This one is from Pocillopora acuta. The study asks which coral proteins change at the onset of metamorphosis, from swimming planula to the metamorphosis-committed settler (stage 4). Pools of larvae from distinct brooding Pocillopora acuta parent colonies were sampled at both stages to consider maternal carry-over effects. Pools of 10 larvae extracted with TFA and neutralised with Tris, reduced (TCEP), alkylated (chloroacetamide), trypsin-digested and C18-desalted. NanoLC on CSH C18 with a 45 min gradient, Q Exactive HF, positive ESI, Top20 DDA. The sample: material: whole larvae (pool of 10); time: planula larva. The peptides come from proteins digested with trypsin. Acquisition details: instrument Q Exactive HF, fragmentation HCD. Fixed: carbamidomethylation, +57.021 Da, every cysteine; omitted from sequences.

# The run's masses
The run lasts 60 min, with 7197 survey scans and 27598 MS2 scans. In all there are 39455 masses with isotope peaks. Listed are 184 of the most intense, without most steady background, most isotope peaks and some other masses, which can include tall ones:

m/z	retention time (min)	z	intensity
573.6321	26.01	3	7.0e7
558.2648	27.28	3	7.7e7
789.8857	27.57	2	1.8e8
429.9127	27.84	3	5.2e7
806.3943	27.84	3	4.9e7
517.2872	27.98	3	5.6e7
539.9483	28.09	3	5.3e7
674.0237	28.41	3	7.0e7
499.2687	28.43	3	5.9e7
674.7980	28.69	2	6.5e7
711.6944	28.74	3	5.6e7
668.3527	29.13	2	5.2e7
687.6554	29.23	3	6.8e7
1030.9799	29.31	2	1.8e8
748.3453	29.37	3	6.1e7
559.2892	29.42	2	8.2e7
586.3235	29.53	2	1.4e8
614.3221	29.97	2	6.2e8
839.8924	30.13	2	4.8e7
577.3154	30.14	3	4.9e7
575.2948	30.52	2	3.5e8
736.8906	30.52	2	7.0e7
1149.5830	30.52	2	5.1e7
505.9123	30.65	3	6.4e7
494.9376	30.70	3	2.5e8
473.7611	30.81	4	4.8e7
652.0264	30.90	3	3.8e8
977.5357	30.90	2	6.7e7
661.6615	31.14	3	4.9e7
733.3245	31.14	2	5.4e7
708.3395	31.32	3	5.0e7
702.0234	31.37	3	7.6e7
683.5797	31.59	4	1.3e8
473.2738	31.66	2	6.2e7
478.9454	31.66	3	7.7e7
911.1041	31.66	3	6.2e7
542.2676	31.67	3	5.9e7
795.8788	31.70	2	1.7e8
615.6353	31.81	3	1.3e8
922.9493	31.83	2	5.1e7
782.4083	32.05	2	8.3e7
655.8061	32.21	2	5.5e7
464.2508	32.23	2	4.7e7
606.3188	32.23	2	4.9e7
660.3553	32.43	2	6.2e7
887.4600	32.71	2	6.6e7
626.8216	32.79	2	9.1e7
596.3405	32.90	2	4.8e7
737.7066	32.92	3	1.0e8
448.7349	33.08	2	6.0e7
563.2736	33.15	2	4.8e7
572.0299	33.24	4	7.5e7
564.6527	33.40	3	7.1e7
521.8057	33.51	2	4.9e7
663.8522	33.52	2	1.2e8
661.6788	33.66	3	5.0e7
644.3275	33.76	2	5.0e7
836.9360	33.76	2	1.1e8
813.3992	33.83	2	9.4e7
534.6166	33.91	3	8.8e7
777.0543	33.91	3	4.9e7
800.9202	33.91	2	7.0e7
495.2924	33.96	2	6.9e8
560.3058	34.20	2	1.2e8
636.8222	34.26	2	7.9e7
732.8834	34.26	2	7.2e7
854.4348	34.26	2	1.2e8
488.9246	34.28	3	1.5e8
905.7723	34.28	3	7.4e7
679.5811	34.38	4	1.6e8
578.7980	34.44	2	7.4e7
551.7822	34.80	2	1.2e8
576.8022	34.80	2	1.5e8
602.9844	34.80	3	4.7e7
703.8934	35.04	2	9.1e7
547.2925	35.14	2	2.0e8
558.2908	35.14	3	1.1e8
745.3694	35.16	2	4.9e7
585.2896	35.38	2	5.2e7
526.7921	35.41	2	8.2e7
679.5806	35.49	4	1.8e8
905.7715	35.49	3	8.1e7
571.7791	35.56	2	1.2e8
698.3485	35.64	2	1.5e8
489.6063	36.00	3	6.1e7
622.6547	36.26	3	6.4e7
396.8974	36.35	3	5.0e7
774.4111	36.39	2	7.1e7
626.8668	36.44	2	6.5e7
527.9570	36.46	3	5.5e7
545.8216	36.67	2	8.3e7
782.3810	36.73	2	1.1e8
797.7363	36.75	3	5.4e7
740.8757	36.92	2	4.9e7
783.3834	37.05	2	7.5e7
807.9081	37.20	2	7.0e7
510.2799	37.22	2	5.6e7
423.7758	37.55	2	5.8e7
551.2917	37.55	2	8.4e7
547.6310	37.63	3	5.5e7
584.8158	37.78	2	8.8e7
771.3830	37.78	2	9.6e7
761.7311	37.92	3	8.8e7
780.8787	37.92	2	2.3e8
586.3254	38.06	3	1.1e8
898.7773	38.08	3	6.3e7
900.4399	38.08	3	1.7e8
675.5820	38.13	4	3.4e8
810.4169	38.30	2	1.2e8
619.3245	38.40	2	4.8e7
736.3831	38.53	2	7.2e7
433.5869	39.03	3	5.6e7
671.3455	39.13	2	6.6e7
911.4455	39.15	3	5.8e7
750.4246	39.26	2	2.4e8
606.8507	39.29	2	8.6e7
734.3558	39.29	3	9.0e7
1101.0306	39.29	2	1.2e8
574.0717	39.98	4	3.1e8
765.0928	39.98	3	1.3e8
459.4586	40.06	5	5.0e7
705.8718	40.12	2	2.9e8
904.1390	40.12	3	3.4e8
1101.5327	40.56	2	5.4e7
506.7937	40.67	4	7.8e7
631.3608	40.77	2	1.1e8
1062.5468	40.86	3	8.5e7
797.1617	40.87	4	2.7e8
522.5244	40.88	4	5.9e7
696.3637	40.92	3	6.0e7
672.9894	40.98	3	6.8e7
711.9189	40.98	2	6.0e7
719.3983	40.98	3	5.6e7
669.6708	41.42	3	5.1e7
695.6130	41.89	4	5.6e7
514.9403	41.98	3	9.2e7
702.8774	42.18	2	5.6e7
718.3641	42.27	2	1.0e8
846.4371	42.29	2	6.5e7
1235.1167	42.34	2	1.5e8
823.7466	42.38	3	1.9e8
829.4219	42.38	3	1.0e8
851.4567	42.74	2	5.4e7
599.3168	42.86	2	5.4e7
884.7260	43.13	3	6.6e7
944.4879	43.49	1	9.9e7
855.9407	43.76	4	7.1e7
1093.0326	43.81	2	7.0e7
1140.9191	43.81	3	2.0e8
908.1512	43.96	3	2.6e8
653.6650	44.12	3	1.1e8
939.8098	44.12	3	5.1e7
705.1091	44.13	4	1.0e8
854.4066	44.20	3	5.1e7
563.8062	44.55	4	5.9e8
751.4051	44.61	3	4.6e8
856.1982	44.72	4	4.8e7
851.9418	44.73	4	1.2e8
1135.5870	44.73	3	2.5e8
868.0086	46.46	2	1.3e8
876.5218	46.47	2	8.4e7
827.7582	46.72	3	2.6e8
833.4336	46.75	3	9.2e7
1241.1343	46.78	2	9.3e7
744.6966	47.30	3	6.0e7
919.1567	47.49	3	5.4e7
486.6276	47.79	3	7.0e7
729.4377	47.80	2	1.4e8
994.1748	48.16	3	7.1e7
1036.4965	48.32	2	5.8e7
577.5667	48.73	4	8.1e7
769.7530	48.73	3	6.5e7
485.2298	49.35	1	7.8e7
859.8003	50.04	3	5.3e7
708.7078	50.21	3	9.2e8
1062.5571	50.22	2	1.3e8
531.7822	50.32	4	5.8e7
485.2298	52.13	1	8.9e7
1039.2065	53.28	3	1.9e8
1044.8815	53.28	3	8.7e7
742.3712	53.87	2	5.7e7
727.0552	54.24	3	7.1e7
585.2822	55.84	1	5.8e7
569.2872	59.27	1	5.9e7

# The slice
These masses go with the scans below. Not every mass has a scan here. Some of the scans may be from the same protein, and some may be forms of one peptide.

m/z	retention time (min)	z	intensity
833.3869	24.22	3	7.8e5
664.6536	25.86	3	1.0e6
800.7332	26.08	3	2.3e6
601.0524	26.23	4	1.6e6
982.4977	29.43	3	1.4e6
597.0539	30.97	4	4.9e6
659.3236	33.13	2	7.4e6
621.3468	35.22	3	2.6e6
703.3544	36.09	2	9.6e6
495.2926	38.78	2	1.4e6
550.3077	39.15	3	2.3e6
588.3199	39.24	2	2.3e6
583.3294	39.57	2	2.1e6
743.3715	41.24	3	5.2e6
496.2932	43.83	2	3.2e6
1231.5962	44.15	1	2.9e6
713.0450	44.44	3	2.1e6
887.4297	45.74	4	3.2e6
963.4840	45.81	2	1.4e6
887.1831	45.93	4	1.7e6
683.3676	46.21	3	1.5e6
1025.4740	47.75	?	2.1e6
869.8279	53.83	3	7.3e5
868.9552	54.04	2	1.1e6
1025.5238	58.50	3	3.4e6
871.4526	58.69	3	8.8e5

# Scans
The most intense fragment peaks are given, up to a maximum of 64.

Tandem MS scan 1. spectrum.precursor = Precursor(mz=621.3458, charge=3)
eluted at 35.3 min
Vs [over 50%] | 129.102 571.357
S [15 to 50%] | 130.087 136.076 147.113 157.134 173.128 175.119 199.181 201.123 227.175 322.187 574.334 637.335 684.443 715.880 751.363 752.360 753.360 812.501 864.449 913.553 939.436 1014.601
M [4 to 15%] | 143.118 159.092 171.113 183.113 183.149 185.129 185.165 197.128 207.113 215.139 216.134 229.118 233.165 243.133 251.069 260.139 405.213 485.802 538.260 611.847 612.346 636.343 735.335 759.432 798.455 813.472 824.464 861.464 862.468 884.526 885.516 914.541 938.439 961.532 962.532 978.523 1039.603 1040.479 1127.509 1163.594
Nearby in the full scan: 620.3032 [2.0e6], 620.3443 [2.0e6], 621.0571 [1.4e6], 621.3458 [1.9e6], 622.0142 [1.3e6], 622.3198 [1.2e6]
Call: SKELIKDAILDNDFLK (99%)
Peak labels: {"129.102": "y1-H2O", "864.449": "y7", "751.363": "y6", "147.113": "y1", "130.087": "y1-NH3", "759.432": "y13++", "216.134": "b2", "1163.594": "y10"}

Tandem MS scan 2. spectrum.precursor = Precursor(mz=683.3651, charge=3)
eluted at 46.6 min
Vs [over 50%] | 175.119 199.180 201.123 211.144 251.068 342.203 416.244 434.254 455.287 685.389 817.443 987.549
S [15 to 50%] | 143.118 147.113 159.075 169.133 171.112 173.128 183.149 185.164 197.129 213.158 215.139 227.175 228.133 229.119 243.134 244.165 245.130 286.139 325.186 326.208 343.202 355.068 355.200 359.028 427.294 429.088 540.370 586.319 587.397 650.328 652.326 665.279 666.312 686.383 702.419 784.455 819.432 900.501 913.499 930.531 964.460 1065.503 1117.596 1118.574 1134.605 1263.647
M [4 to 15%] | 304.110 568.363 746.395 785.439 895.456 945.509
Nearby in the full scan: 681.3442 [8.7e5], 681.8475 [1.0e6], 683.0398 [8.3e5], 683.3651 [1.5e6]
Call: TGLDAVVEFWIDDSLLVR (40%); or anything else (60%)
Peak labels: {"817.443": "y7", "175.119": "y1", "685.389": "y6-NH3", "244.165": "a3", "913.499": "y8-NH3", "702.419": "y6", "930.531": "y8", "587.397": "y5", "286.139": "int(GLD)", "159.075": "b2", "1118.574": "b10", "343.202": "y6-NH3++", "746.395": "y12++", "945.509": "y16++"}

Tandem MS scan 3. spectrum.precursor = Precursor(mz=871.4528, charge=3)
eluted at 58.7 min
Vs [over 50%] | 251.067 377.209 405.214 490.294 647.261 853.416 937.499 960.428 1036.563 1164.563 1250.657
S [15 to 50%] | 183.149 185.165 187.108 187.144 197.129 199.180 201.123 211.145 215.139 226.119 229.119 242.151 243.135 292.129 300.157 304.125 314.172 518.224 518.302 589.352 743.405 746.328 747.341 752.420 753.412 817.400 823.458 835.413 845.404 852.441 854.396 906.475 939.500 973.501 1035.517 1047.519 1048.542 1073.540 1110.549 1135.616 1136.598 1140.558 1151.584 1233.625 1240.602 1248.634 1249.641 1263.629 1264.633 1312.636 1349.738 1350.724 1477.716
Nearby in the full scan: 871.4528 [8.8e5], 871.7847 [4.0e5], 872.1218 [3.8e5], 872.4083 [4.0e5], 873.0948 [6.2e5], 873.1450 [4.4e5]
Call: IGAYLPGAYEEVVDVVNAYVLTEK (99%)
Peak labels: {"937.499": "y8", "1036.563": "y9", "405.214": "b4", "1250.657": "y11", "1164.563": "b11", "490.294": "y4", "377.209": "y3", "518.302": "b5", "823.458": "y7", "752.420": "y6", "292.129": "int(GAY)", "1349.738": "y12", "201.123": "int(EV-CO)", "215.139": "int(LT)", "197.129": "int(LT-H2O)", "906.475": "b9", "1264.633": "b12 iso1", "242.151": "b3", "1263.629": "b12", "314.172": "int(VVD)", "1035.517": "b10", "518.224": "int(PGAYE)", "229.119": "int(EV)", "589.352": "y5", "1477.716": "b14", "743.405": "b8", "1233.625": "y11-NH3", "211.145": "int(LP)", "183.149": "int(LP-CO)", "226.119": "int(PGA)", "187.144": "int(LT-CO)"}

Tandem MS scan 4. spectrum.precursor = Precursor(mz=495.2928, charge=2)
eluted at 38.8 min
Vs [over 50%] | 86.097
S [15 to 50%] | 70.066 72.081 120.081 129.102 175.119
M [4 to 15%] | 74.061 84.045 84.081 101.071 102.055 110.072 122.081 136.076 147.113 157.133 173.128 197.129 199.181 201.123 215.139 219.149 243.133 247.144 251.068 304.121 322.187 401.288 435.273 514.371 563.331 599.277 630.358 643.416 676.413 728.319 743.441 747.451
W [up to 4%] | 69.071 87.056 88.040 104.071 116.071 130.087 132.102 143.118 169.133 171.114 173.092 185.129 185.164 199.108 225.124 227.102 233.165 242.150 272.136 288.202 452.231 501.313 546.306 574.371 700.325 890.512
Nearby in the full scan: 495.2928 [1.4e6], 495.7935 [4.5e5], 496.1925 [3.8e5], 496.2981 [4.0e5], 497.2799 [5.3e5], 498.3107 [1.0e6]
Call: ELALQIFR (99%)
Peak labels: {"86.097": "imm(L/I)", "120.081": "imm(F)", "175.119": "y1", "215.139": "a2", "102.055": "a1", "563.331": "y4", "747.451": "y6", "84.045": "imm(E-H2O)", "243.133": "b2", "676.413": "y5", "435.273": "y3", "322.187": "y2", "101.071": "imm(Q)", "157.133": "int(LA-CO)", "185.129": "int(LA)", "546.306": "y4-NH3", "225.124": "b2-H2O", "242.150": "int(LQ)"}

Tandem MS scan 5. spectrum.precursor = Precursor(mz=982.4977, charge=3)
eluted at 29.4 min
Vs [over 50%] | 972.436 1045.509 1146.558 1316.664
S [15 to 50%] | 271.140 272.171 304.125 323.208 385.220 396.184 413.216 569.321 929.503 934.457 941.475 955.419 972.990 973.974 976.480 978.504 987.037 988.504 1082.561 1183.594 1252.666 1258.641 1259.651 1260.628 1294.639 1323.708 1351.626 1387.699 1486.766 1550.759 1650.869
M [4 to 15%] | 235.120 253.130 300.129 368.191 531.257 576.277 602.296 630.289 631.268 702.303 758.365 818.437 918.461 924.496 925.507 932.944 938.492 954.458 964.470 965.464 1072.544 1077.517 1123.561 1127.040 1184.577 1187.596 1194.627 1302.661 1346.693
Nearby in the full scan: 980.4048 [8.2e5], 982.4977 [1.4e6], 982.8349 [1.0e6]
Call: not identified

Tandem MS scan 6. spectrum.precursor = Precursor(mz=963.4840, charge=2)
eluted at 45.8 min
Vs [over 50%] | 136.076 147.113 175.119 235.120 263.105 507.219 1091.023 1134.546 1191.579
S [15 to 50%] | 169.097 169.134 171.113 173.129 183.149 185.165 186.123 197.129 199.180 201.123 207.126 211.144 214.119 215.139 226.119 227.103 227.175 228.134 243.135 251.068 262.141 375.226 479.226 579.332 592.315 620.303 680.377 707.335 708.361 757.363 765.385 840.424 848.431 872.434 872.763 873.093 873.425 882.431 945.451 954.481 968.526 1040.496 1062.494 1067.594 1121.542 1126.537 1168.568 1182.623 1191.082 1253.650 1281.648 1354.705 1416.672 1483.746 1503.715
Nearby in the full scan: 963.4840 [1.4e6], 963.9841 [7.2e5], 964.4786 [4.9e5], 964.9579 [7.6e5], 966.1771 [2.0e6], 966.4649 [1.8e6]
Call: NVTQETADVFLEYIQR (99%)
Peak labels: {"136.076": "imm(Y)", "175.119": "y1", "1354.705": "y11", "1483.746": "y12", "186.123": "a2", "968.526": "y7", "1182.623": "y9", "214.119": "b2", "1067.594": "y8", "1253.650": "y10", "708.361": "y5", "954.481": "p-H2O++", "848.431": "y14-NH3++", "579.332": "y4"}

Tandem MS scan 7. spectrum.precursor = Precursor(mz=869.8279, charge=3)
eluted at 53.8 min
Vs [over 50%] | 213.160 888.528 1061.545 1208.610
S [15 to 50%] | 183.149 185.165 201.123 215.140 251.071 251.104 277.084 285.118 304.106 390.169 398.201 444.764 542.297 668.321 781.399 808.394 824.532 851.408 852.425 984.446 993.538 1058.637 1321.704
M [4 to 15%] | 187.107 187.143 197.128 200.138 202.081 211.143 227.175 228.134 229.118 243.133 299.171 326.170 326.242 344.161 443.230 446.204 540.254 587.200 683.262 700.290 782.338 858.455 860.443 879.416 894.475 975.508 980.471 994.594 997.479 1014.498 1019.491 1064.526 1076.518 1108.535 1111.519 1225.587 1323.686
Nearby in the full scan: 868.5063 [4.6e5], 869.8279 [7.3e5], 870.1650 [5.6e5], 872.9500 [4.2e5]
Call: VLLPLDENVLTDNLGLPM(+15.99)VVVVTK (40%); or anything else (60%)
Peak labels: {"888.528": "y8", "213.160": "b2", "444.764": "y8++", "1058.637": "y10", "185.165": "a2", "215.140": "y4-NH3++", "326.242": "b3"}
Likely also present: NSTILFPLPVDFMSR, charge 2, m/z 868.96; its peaks: b2 202.081, y7 851.408, y9 1061.545, y10 1208.610, y11 1321.704

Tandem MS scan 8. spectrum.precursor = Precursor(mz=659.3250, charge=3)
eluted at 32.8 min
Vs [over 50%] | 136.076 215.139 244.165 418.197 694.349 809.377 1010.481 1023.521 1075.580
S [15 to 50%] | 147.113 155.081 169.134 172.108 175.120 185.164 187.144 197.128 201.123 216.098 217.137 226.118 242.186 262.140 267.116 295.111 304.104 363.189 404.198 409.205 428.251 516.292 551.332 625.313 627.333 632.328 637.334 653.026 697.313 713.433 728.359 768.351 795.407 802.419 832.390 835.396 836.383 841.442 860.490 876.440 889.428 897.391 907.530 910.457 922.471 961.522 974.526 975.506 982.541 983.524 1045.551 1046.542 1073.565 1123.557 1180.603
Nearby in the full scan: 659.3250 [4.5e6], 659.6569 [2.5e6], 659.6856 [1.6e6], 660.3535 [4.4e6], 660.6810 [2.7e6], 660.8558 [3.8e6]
Call: QALTNMGHILEAGGSSFDK (99%)
Peak labels: {"1010.481": "y10", "418.197": "b8-H2O++", "768.351": "y8", "147.113": "y1", "897.391": "y9", "697.313": "y7", "1123.557": "y11", "832.390": "y16++", "836.383": "b8-NH3", "172.108": "a2", "262.140": "y2", "835.396": "b8-H2O", "409.205": "y3"}

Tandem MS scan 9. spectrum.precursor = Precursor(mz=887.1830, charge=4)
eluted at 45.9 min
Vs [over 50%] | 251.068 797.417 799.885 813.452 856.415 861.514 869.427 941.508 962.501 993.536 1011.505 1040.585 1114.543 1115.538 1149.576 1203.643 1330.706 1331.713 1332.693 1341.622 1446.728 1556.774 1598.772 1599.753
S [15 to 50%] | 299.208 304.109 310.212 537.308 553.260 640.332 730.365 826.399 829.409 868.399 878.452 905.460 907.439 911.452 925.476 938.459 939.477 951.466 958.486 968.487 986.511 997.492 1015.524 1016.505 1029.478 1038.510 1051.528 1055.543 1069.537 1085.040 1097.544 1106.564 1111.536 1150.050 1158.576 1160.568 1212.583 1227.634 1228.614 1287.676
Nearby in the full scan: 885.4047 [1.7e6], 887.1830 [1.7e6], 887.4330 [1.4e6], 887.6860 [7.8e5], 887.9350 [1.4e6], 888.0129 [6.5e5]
Call: GGVQCLVLDREPFEAYIGSLEDLQTDKYSDK (90%)
Peak labels: {"1598.772": "y14", "856.415": "y7", "799.885": "y14++", "1341.622": "y11", "1212.583": "y10", "1227.634": "b11", "1015.524": "y26+++", "1097.544": "y9", "1111.536": "y19++", "1029.478": "y18-NH3++", "1158.576": "b21-H2O++", "640.332": "y5"}
Likely also present: GVGLNEYVQYLNYLK, charge 2, m/z 886.97; its peaks: y4 537.308, y6 813.452, y8 1040.585, y9 1203.643, y10 1332.693, y11 1446.728

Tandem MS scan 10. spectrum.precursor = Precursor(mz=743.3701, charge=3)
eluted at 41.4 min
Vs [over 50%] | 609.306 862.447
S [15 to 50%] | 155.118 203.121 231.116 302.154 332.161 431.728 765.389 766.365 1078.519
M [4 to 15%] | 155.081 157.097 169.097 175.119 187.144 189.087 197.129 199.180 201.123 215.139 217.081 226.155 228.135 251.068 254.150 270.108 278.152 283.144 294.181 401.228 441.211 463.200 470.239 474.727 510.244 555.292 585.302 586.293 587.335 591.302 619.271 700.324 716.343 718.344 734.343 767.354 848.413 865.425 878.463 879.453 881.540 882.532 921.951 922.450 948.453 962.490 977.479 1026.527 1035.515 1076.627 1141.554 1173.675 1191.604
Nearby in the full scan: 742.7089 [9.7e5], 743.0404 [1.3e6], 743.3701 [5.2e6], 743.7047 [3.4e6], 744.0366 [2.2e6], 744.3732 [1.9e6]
Call: GVGGIFFDDLDKPSQDQIFK isolated at M+2 (75%); or anything else (25%)
Peak labels: {"766.365": "y13-NH3++", "962.490": "y8", "922.450": "y15++ iso1", "921.951": "y15++", "294.181": "y2", "848.413": "y14++", "716.343": "b14-NH3++", "157.097": "b2", "1035.515": "y18++", "865.425": "y7"}

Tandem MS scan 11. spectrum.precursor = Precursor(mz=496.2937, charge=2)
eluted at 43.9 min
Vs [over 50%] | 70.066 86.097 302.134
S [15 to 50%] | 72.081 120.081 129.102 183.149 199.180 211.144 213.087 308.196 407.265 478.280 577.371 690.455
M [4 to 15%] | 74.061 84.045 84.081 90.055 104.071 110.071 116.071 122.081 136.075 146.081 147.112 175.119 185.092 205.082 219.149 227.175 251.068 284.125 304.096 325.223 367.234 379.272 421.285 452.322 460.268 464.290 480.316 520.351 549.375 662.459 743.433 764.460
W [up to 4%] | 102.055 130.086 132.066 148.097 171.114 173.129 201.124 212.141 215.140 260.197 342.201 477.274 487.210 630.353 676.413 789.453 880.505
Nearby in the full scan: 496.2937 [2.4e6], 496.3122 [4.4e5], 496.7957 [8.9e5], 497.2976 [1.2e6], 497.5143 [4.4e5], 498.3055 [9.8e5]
Call: NILHPRNK (85%); or anything else (15%)
Peak labels: {"86.097": "imm(L/I)", "70.066": "imm(P)", "478.280": "b4", "129.102": "y1-H2O", "84.081": "imm(K-NH3)", "147.112": "y1", "764.460": "y6", "110.071": "imm(H)", "460.268": "b4-H2O", "130.086": "y1-NH3"}

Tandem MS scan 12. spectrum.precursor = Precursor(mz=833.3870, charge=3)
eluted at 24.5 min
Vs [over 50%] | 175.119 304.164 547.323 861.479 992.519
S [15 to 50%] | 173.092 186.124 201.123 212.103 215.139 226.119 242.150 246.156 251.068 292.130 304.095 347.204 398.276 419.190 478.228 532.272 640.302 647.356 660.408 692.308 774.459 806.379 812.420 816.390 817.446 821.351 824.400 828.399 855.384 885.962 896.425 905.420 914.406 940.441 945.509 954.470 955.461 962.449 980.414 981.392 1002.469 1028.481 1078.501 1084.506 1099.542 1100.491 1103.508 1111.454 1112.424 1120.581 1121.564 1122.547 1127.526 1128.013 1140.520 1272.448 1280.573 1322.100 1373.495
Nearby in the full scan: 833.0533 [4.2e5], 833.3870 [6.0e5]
Call: GKLVEAEDNM(+15.99)NCQMSNITVTAR isolated at M+1 (95%)
Peak labels: {"861.479": "y8", "547.323": "y5", "992.519": "y9", "175.119": "y1", "347.204": "y3", "1120.581": "y10", "186.124": "b2", "246.156": "y2", "660.408": "y6", "1103.508": "b10", "398.276": "b4"}

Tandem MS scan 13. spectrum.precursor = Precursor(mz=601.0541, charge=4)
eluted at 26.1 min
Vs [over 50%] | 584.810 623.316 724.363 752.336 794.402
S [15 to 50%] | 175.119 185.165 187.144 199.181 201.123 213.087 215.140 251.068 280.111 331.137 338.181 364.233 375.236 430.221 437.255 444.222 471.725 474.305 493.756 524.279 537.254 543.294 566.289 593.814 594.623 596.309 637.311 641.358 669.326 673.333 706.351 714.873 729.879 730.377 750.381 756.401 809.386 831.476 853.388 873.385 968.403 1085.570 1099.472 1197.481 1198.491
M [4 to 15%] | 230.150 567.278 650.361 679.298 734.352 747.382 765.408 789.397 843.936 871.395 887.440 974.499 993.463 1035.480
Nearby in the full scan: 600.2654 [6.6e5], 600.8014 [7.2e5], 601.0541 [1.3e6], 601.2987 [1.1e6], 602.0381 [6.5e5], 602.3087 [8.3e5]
Call: ILHEAEGHVVTLETM(+15.99)TGEVYR isolated at M+1 (99%)
Peak labels: {"724.363": "y6", "623.316": "y5", "584.810": "b11-H2O++", "566.289": "y4", "175.119": "y1", "593.814": "b11++", "444.222": "b8++", "437.255": "y3", "493.756": "b9++", "199.181": "a2", "338.181": "y2", "756.401": "b14-H2O++", "596.309": "p-H2O++++", "714.873": "b13++", "187.144": "int(TL-CO)", "641.358": "b12-H2O++", "543.294": "b10++", "364.233": "b3", "201.123": "int(VT)", "1085.570": "b10", "853.388": "y7-H2O", "215.140": "int(TL)", "750.381": "b7", "706.351": "y6-H2O", "650.361": "b12++", "887.440": "b8", "871.395": "y7", "765.408": "b14++"}

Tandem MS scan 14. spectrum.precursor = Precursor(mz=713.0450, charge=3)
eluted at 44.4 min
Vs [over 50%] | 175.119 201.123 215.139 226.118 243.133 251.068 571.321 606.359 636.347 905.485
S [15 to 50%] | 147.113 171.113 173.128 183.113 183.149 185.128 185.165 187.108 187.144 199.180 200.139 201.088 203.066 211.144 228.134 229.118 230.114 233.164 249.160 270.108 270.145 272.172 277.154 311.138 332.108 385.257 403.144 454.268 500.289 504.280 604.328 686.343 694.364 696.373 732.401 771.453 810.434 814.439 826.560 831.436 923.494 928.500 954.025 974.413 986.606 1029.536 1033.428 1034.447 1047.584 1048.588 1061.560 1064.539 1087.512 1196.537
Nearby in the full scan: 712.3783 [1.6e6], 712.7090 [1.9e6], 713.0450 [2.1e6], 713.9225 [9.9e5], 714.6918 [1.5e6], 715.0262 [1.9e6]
Call: DLPPTVEQLLTGGKDPLADR isolated at M+2 (80%); or DLPPTVEQ(+0.98)LLTGGKDPLADR isolated at M+1 (5%)
The extra dalton could be deamidation or an isotope peak.
Peak labels for the first candidate: {"201.123": "a2", "636.347": "y18+++", "175.119": "y1", "571.321": "y5", "905.485": "y17++", "229.118": "b2", "928.500": "y9", "454.268": "int(KDPL)", "923.494": "b18++", "1029.536": "y10", "814.439": "y7", "954.025": "y18++", "831.436": "b16++", "277.154": "y5-H2O++", "686.343": "y6"}

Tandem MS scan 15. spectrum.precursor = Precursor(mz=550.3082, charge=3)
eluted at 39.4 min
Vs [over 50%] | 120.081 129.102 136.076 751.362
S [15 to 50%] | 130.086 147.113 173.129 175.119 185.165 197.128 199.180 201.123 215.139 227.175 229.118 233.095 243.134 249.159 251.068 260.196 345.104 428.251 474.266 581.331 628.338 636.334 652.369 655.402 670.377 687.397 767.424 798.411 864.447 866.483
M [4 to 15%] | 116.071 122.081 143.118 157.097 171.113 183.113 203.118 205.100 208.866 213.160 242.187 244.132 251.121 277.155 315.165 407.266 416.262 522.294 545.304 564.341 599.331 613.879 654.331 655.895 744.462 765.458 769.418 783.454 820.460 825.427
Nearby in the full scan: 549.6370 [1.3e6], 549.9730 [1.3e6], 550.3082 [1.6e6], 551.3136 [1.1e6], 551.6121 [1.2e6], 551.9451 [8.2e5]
Call: ELIKDAILDNDFLK isolated at M+2 (99%)
Peak labels: {"129.102": "y1-H2O", "120.081": "imm(F)", "751.362": "y6", "147.113": "y1", "864.447": "y7", "652.369": "b6-H2O", "130.086": "y1-NH3", "215.139": "a2", "581.331": "b5-H2O", "636.334": "y5", "670.377": "b6", "428.251": "int(IKDA)", "243.134": "b2", "260.196": "y2", "345.104": "int(DND)", "242.187": "y2-H2O", "315.165": "int(KDA)", "522.294": "y4", "407.266": "y3", "783.454": "b7"}

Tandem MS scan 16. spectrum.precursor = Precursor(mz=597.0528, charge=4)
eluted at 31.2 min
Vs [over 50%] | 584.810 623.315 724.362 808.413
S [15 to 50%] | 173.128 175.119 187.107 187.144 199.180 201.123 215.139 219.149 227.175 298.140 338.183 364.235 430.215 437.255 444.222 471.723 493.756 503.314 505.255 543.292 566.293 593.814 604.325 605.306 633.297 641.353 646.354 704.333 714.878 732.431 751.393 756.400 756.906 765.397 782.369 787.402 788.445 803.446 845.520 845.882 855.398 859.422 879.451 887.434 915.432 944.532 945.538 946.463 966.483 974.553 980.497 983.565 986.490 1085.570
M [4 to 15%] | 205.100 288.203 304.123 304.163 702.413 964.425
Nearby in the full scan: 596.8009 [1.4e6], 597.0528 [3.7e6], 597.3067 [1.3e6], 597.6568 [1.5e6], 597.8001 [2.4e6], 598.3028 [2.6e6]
Call: ILHEAEGHVVTLETMTGEVYR isolated at M+1 (99%)
Peak labels: {"724.362": "y6", "623.315": "y5", "584.810": "b11-H2O++", "444.222": "b8++", "175.119": "y1", "199.180": "a2", "593.814": "b11++", "493.756": "b9++", "437.255": "y3", "566.293": "y4", "187.144": "int(TL-CO)", "946.463": "y17++", "714.878": "b13++", "215.139": "int(TL)", "543.292": "b10++", "201.123": "int(VT)", "605.306": "y5-H2O", "227.175": "b2", "855.398": "y7", "756.906": "b14-H2O++ iso1", "173.128": "int(VT-CO)", "765.397": "b14++", "641.353": "b12-H2O++", "364.235": "b3", "756.400": "b14-H2O++", "887.434": "b8", "1085.570": "b10", "338.183": "y2"}

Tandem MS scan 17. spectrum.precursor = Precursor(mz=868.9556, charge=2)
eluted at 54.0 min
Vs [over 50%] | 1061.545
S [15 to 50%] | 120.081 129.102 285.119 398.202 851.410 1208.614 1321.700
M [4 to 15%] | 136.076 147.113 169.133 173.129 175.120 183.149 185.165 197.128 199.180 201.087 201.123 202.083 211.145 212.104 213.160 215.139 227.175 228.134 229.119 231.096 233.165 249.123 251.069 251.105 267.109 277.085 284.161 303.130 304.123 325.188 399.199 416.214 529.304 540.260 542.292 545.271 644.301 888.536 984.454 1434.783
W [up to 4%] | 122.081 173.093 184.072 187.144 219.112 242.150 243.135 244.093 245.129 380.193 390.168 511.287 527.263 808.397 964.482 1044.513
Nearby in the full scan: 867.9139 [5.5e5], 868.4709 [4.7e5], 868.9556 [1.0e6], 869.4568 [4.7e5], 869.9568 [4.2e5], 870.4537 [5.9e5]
Call: NSTILFPLPVDFMSR (99%)
Peak labels: {"1061.545": "y9", "1208.614": "y10", "120.081": "imm(F)", "285.119": "b3-H2O", "1321.700": "y11", "398.202": "b4-H2O", "851.410": "y7", "540.260": "y4", "202.083": "b2", "215.139": "int(TI)", "416.214": "b4", "175.120": "y1", "303.130": "b3", "183.149": "int(PL-CO)", "1434.783": "y12", "211.145": "int(PL)", "227.175": "int(IL)", "197.128": "int(PV)", "199.180": "int(IL-CO)", "529.304": "b5", "169.133": "int(PV-CO)", "245.129": "int(FP)", "1044.513": "y9-NH3", "511.287": "b5-H2O", "187.144": "int(TI-CO)", "184.072": "b2-H2O"}

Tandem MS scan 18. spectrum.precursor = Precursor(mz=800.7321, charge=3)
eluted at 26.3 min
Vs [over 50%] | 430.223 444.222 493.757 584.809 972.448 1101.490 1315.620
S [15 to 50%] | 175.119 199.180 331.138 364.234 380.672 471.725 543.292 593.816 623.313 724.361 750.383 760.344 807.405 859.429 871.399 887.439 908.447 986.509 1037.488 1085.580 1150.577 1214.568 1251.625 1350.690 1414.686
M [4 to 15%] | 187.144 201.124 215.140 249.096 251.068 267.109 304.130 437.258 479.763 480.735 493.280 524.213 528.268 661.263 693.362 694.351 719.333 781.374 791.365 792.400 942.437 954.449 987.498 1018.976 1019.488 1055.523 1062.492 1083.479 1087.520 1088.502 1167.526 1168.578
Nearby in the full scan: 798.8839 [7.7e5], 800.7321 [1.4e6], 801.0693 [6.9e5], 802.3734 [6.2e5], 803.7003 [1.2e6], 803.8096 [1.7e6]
Call: ILHEAEGHVVTLETM(+15.99)TGEVYR (99%)
Peak labels: {"444.222": "b8++", "493.757": "b9++", "972.448": "y8", "584.809": "b11-H2O++", "1315.620": "y11", "1101.490": "y9", "1251.625": "y11-CH4SO", "724.361": "y6", "1037.488": "y9-CH4SO", "887.439": "b8", "908.447": "y8-CH4SO", "623.313": "y5", "1414.686": "y12", "1214.568": "y10", "1350.690": "y12-CH4SO", "543.292": "b10++", "871.399": "y7", "364.234": "b3", "1150.577": "y10-CH4SO", "175.119": "y1", "199.180": "a2", "593.816": "b11++", "986.509": "b9", "807.405": "y7-CH4SO", "750.383": "b7", "1085.580": "b10", "1087.520": "y19++", "249.096": "int(HE-H2O)", "215.140": "int(TL)", "201.124": "int(VT)", "954.449": "y17++", "187.144": "int(TL-CO)", "1083.479": "y9-H2O", "437.258": "y3", "493.280": "b4", "267.109": "int(HE)", "693.362": "b6", "1018.976": "y18++"}

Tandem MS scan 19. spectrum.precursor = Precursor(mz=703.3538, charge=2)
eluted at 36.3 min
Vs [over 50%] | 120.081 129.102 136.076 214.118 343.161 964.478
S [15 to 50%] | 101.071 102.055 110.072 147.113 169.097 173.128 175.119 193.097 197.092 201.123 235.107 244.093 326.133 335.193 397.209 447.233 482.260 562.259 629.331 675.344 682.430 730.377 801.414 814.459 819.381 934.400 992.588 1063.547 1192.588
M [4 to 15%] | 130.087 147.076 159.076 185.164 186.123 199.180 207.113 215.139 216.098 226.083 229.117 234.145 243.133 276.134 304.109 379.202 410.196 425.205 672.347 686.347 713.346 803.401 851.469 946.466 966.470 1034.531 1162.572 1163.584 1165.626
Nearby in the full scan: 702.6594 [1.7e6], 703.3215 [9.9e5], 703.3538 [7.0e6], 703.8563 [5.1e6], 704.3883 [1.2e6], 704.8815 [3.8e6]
Call: VNEVYATFFTSK (99%)
Peak labels: {"343.161": "b3", "120.081": "imm(F)", "964.478": "y8", "214.118": "b2", "129.102": "y1-H2O", "136.076": "imm(Y)", "801.414": "y7", "244.093": "int(NE)", "730.377": "y6", "102.055": "imm(E)", "201.123": "int(EV-CO)", "482.260": "y4", "1063.547": "y9", "326.133": "b3-NH3", "335.193": "y3", "197.092": "b2-NH3", "629.331": "y5", "147.113": "y1", "1192.588": "y10", "235.107": "int(YA)", "207.113": "int(YA-CO)", "186.123": "a2", "229.117": "int(EV)", "216.098": "int(NE-CO)", "226.083": "int(NE-H2O)", "946.466": "y8-H2O", "425.205": "b4-NH3", "234.145": "y2", "130.087": "y1-NH3", "713.346": "y6-NH3"}

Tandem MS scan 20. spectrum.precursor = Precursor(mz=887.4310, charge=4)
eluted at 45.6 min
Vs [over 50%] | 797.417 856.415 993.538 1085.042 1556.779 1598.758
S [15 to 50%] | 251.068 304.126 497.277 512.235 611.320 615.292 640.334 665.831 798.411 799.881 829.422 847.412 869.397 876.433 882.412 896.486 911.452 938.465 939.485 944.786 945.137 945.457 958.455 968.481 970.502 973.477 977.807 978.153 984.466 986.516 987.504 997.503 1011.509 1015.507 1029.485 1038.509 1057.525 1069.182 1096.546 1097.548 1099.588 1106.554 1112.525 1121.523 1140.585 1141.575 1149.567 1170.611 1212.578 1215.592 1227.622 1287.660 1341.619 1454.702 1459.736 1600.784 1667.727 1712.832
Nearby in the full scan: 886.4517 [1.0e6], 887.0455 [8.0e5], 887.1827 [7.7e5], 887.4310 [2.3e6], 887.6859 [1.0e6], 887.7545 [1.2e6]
Call: GGVQCLVLDREPFEAYIGSLEDLQTDKYSDK isolated at M+1 (90%)
Peak labels: {"1598.758": "y14", "856.415": "y7", "799.881": "y14++", "1341.619": "y11", "1212.578": "y10", "984.466": "y8", "1097.548": "y9", "1015.507": "y26+++", "1227.622": "b11", "1600.784": "b14", "847.412": "y15-H2O++", "640.334": "y5", "973.477": "y17++", "944.786": "y24+++", "1029.485": "y18-NH3++", "512.235": "y4", "615.292": "b6", "977.807": "y25+++", "1454.702": "y12"}

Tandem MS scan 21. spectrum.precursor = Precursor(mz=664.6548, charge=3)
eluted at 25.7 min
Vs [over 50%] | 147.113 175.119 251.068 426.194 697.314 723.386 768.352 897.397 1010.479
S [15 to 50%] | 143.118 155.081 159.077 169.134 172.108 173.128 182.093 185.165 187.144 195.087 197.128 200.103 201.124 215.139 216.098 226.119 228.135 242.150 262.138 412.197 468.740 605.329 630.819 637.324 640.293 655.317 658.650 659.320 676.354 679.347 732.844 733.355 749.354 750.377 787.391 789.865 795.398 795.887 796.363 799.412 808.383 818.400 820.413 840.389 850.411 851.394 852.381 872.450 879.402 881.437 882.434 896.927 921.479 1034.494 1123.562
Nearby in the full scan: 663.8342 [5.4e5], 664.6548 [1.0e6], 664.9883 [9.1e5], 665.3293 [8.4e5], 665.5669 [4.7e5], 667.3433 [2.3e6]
Relative to scan 8, the neutral mass is about 15.99 Da heavier. Shared peaks include scan 8's y1, y2, y7, y8, y9, y10 and y11. Shifted by that mass, divided by the ion's charge: scan 8's y16++ to 840.389.
Call: QALTNM(+15.99)GHILEAGGSSFDK (99%)
Peak labels: {"897.397": "y9", "768.352": "y8", "1010.479": "y10", "697.314": "y7", "147.113": "y1", "426.194": "b8-H2O++", "658.650": "p-H2O+++", "215.139": "int(LT)", "851.394": "b8-H2O", "1123.562": "y11", "659.320": "y13++", "789.865": "y15++", "840.389": "y16++", "187.144": "int(LT-CO)", "262.138": "y2", "197.128": "int(LT-H2O)", "195.087": "int(GH)", "640.293": "y6", "182.093": "b2-H2O", "172.108": "a2", "216.098": "int(TN)", "200.103": "b2", "732.844": "y14++", "896.927": "y17++", "630.819": "y12++"}

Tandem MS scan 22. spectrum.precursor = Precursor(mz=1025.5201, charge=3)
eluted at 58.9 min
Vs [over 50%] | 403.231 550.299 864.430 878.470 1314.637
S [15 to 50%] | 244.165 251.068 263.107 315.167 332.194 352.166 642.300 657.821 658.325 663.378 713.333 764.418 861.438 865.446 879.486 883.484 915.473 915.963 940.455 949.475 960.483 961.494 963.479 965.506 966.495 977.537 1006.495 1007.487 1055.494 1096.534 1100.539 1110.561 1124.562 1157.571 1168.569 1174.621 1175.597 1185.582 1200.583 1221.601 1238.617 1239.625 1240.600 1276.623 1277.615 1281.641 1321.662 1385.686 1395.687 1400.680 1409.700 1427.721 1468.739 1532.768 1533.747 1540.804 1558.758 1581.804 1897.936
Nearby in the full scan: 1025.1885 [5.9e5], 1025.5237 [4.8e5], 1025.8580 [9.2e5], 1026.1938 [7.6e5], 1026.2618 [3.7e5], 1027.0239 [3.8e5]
Call: LSIGLNDYSTLPELYNLLDNLAHESGGR (90%)
Peak labels: {"949.475": "y17++", "1385.686": "b13-H2O", "1168.569": "y11", "1897.936": "y17", "940.455": "y9", "1055.494": "y10", "963.479": "b9", "1395.687": "y13", "713.333": "y7", "642.300": "y6", "1281.641": "y12", "1558.758": "y14"}

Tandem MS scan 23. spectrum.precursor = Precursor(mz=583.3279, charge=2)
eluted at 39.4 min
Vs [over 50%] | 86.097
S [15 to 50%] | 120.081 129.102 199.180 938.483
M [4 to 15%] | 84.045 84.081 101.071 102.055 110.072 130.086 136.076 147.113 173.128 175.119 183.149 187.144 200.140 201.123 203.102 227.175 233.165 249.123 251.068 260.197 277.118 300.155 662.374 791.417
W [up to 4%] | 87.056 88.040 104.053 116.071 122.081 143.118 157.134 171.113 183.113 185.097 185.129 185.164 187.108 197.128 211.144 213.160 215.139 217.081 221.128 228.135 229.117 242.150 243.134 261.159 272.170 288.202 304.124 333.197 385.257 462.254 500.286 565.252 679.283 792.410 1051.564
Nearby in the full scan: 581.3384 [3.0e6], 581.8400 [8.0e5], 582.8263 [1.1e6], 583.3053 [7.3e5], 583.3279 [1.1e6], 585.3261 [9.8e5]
Call: LLFESLSDIK isolated at M+1 (99%)
Peak labels: {"86.097": "imm(L/I)", "120.081": "imm(F)", "199.180": "a2", "129.102": "y1-H2O", "938.483": "y8", "227.175": "b2", "84.081": "imm(K-NH3)", "147.113": "y1", "662.374": "y6", "84.045": "imm(E-H2O)", "260.197": "y2", "201.123": "int(SL)", "102.055": "imm(E)", "791.417": "y7", "233.165": "int(LF-CO)", "130.086": "y1-NH3", "249.123": "int(FE-CO)", "173.128": "int(SL-CO)", "277.118": "int(FE)", "462.254": "y4", "217.081": "int(ES)", "229.117": "int(DI)", "88.040": "imm(D)", "261.159": "int(LF)", "183.113": "int(SL-H2O)", "1051.564": "y9"}

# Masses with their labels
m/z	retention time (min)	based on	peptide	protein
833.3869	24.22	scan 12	GKLVEAEDNM(+15.99)NCQMSNITVTAR isolated at M+1	Small nuclear ribonucleoprotein Sm D3 (A0A3M6TJS5)
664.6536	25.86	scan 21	QALTNM(+15.99)GHILEAGGSSFDK	Uncharacterized protein (A0AAU9WDB1)
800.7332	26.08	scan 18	ILHEAEGHVVTLETM(+15.99)TGEVYR	Small nuclear ribonucleoprotein Sm D3 (A0A3M6TJS5)
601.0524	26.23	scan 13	ILHEAEGHVVTLETM(+15.99)TGEVYR isolated at M+1	Small nuclear ribonucleoprotein Sm D3 (A0A3M6TJS5)
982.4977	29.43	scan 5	no label	-
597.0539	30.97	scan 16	ILHEAEGHVVTLETMTGEVYR isolated at M+1	Small nuclear ribonucleoprotein Sm D3 (A0A3M6TJS5)
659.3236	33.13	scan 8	QALTNMGHILEAGGSSFDK	Uncharacterized protein (A0AAU9WDB1)
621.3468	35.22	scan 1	SKELIKDAILDNDFLK	cGMP-dependent protein kinase (A0AAU9WAD1)
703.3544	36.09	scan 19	VNEVYATFFTSK	Uncharacterized protein (A0AAU9WDB1)
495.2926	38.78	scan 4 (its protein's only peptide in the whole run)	ELALQIFR	Probable ATP-dependent RNA helicase DDX46 (A0A3M6TLK5) (rests on one peptide)
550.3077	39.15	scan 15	ELIKDAILDNDFLK isolated at M+2	cGMP-dependent protein kinase (A0AAU9WAD1)
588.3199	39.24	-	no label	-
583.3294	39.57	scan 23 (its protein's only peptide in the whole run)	LLFESLSDIK isolated at M+1	Choline/carnitine acyltransferase domain-containing protein (A0A3M6TD97) (rests on one peptide)
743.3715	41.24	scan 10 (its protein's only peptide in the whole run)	GVGGIFFDDLDKPSQDQIFK isolated at M+2 (uncertain)	coproporphyrinogen oxidase (A0A3M6TIS8), if the peptide is right (rests on one peptide)
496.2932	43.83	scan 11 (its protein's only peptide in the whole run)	NILHPRNK	SCP domain-containing protein (A0A3M6UZQ9) (rests on one peptide)
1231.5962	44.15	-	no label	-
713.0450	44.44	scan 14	DLPPTVEQLLTGGKDPLADR isolated at M+2 (uncertain)	Major vault protein (A0A3M6UKT7)
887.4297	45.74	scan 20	GGVQCLVLDREPFEAYIGSLEDLQTDKYSDK isolated at M+1	cGMP-dependent protein kinase (A0AAU9WAD1)
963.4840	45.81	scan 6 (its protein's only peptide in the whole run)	NVTQETADVFLEYIQR	Small ribosomal subunit protein uS10m (A0A3M6U9A3) (rests on one peptide)
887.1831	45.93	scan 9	GGVQCLVLDREPFEAYIGSLEDLQTDKYSDK	cGMP-dependent protein kinase (A0AAU9WAD1)
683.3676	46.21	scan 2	TGLDAVVEFWIDDSLLVR (only a guess)	-
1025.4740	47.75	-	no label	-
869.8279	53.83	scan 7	VLLPLDENVLTDNLGLPM(+15.99)VVVVTK (only a guess)	Dynein light intermediate chain (A0A3M6UBK6), if the peptide is right
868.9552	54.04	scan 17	NSTILFPLPVDFMSR	Band 7 domain-containing protein (A0A3M6T778)
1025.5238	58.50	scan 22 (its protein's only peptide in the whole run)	LSIGLNDYSTLPELYNLLDNLAHESGGR	VWFA domain-containing protein (A0AAU9WSY0) (rests on one peptide)
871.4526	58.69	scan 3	IGAYLPGAYEEVVDVVNAYVLTEK	Major vault protein (A0A3M6UKT7)

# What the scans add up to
- Scans 1, 9, 15 and 20: 3 peptides of cGMP-dependent protein kinase (PMEA_00034809, A0AAU9WAD1, Pocillopora meandrina). These scans cover residues 339-354 and 559-589 of its 925 residues.
- Scans 3 and 14: 2 peptides of Major vault protein (pdam_00016924, A0A3M6UKT7, Pocillopora damicornis). These scans cover residues 210-233 and 428-447 of its 895 residues.
- Scans 8, 19 and 21: 2 peptides of Uncharacterized protein (PMEA_00003681, A0AAU9WDB1, Pocillopora meandrina). These scans cover residues 61-79 and 96-107 of its 139 residues.
- Scans 12, 13, 16 and 18: 2 peptides of Small nuclear ribonucleoprotein Sm D3 (pdam_00022583, A0A3M6TJS5, Pocillopora damicornis). These scans cover residues 9-51 of its 172 residues.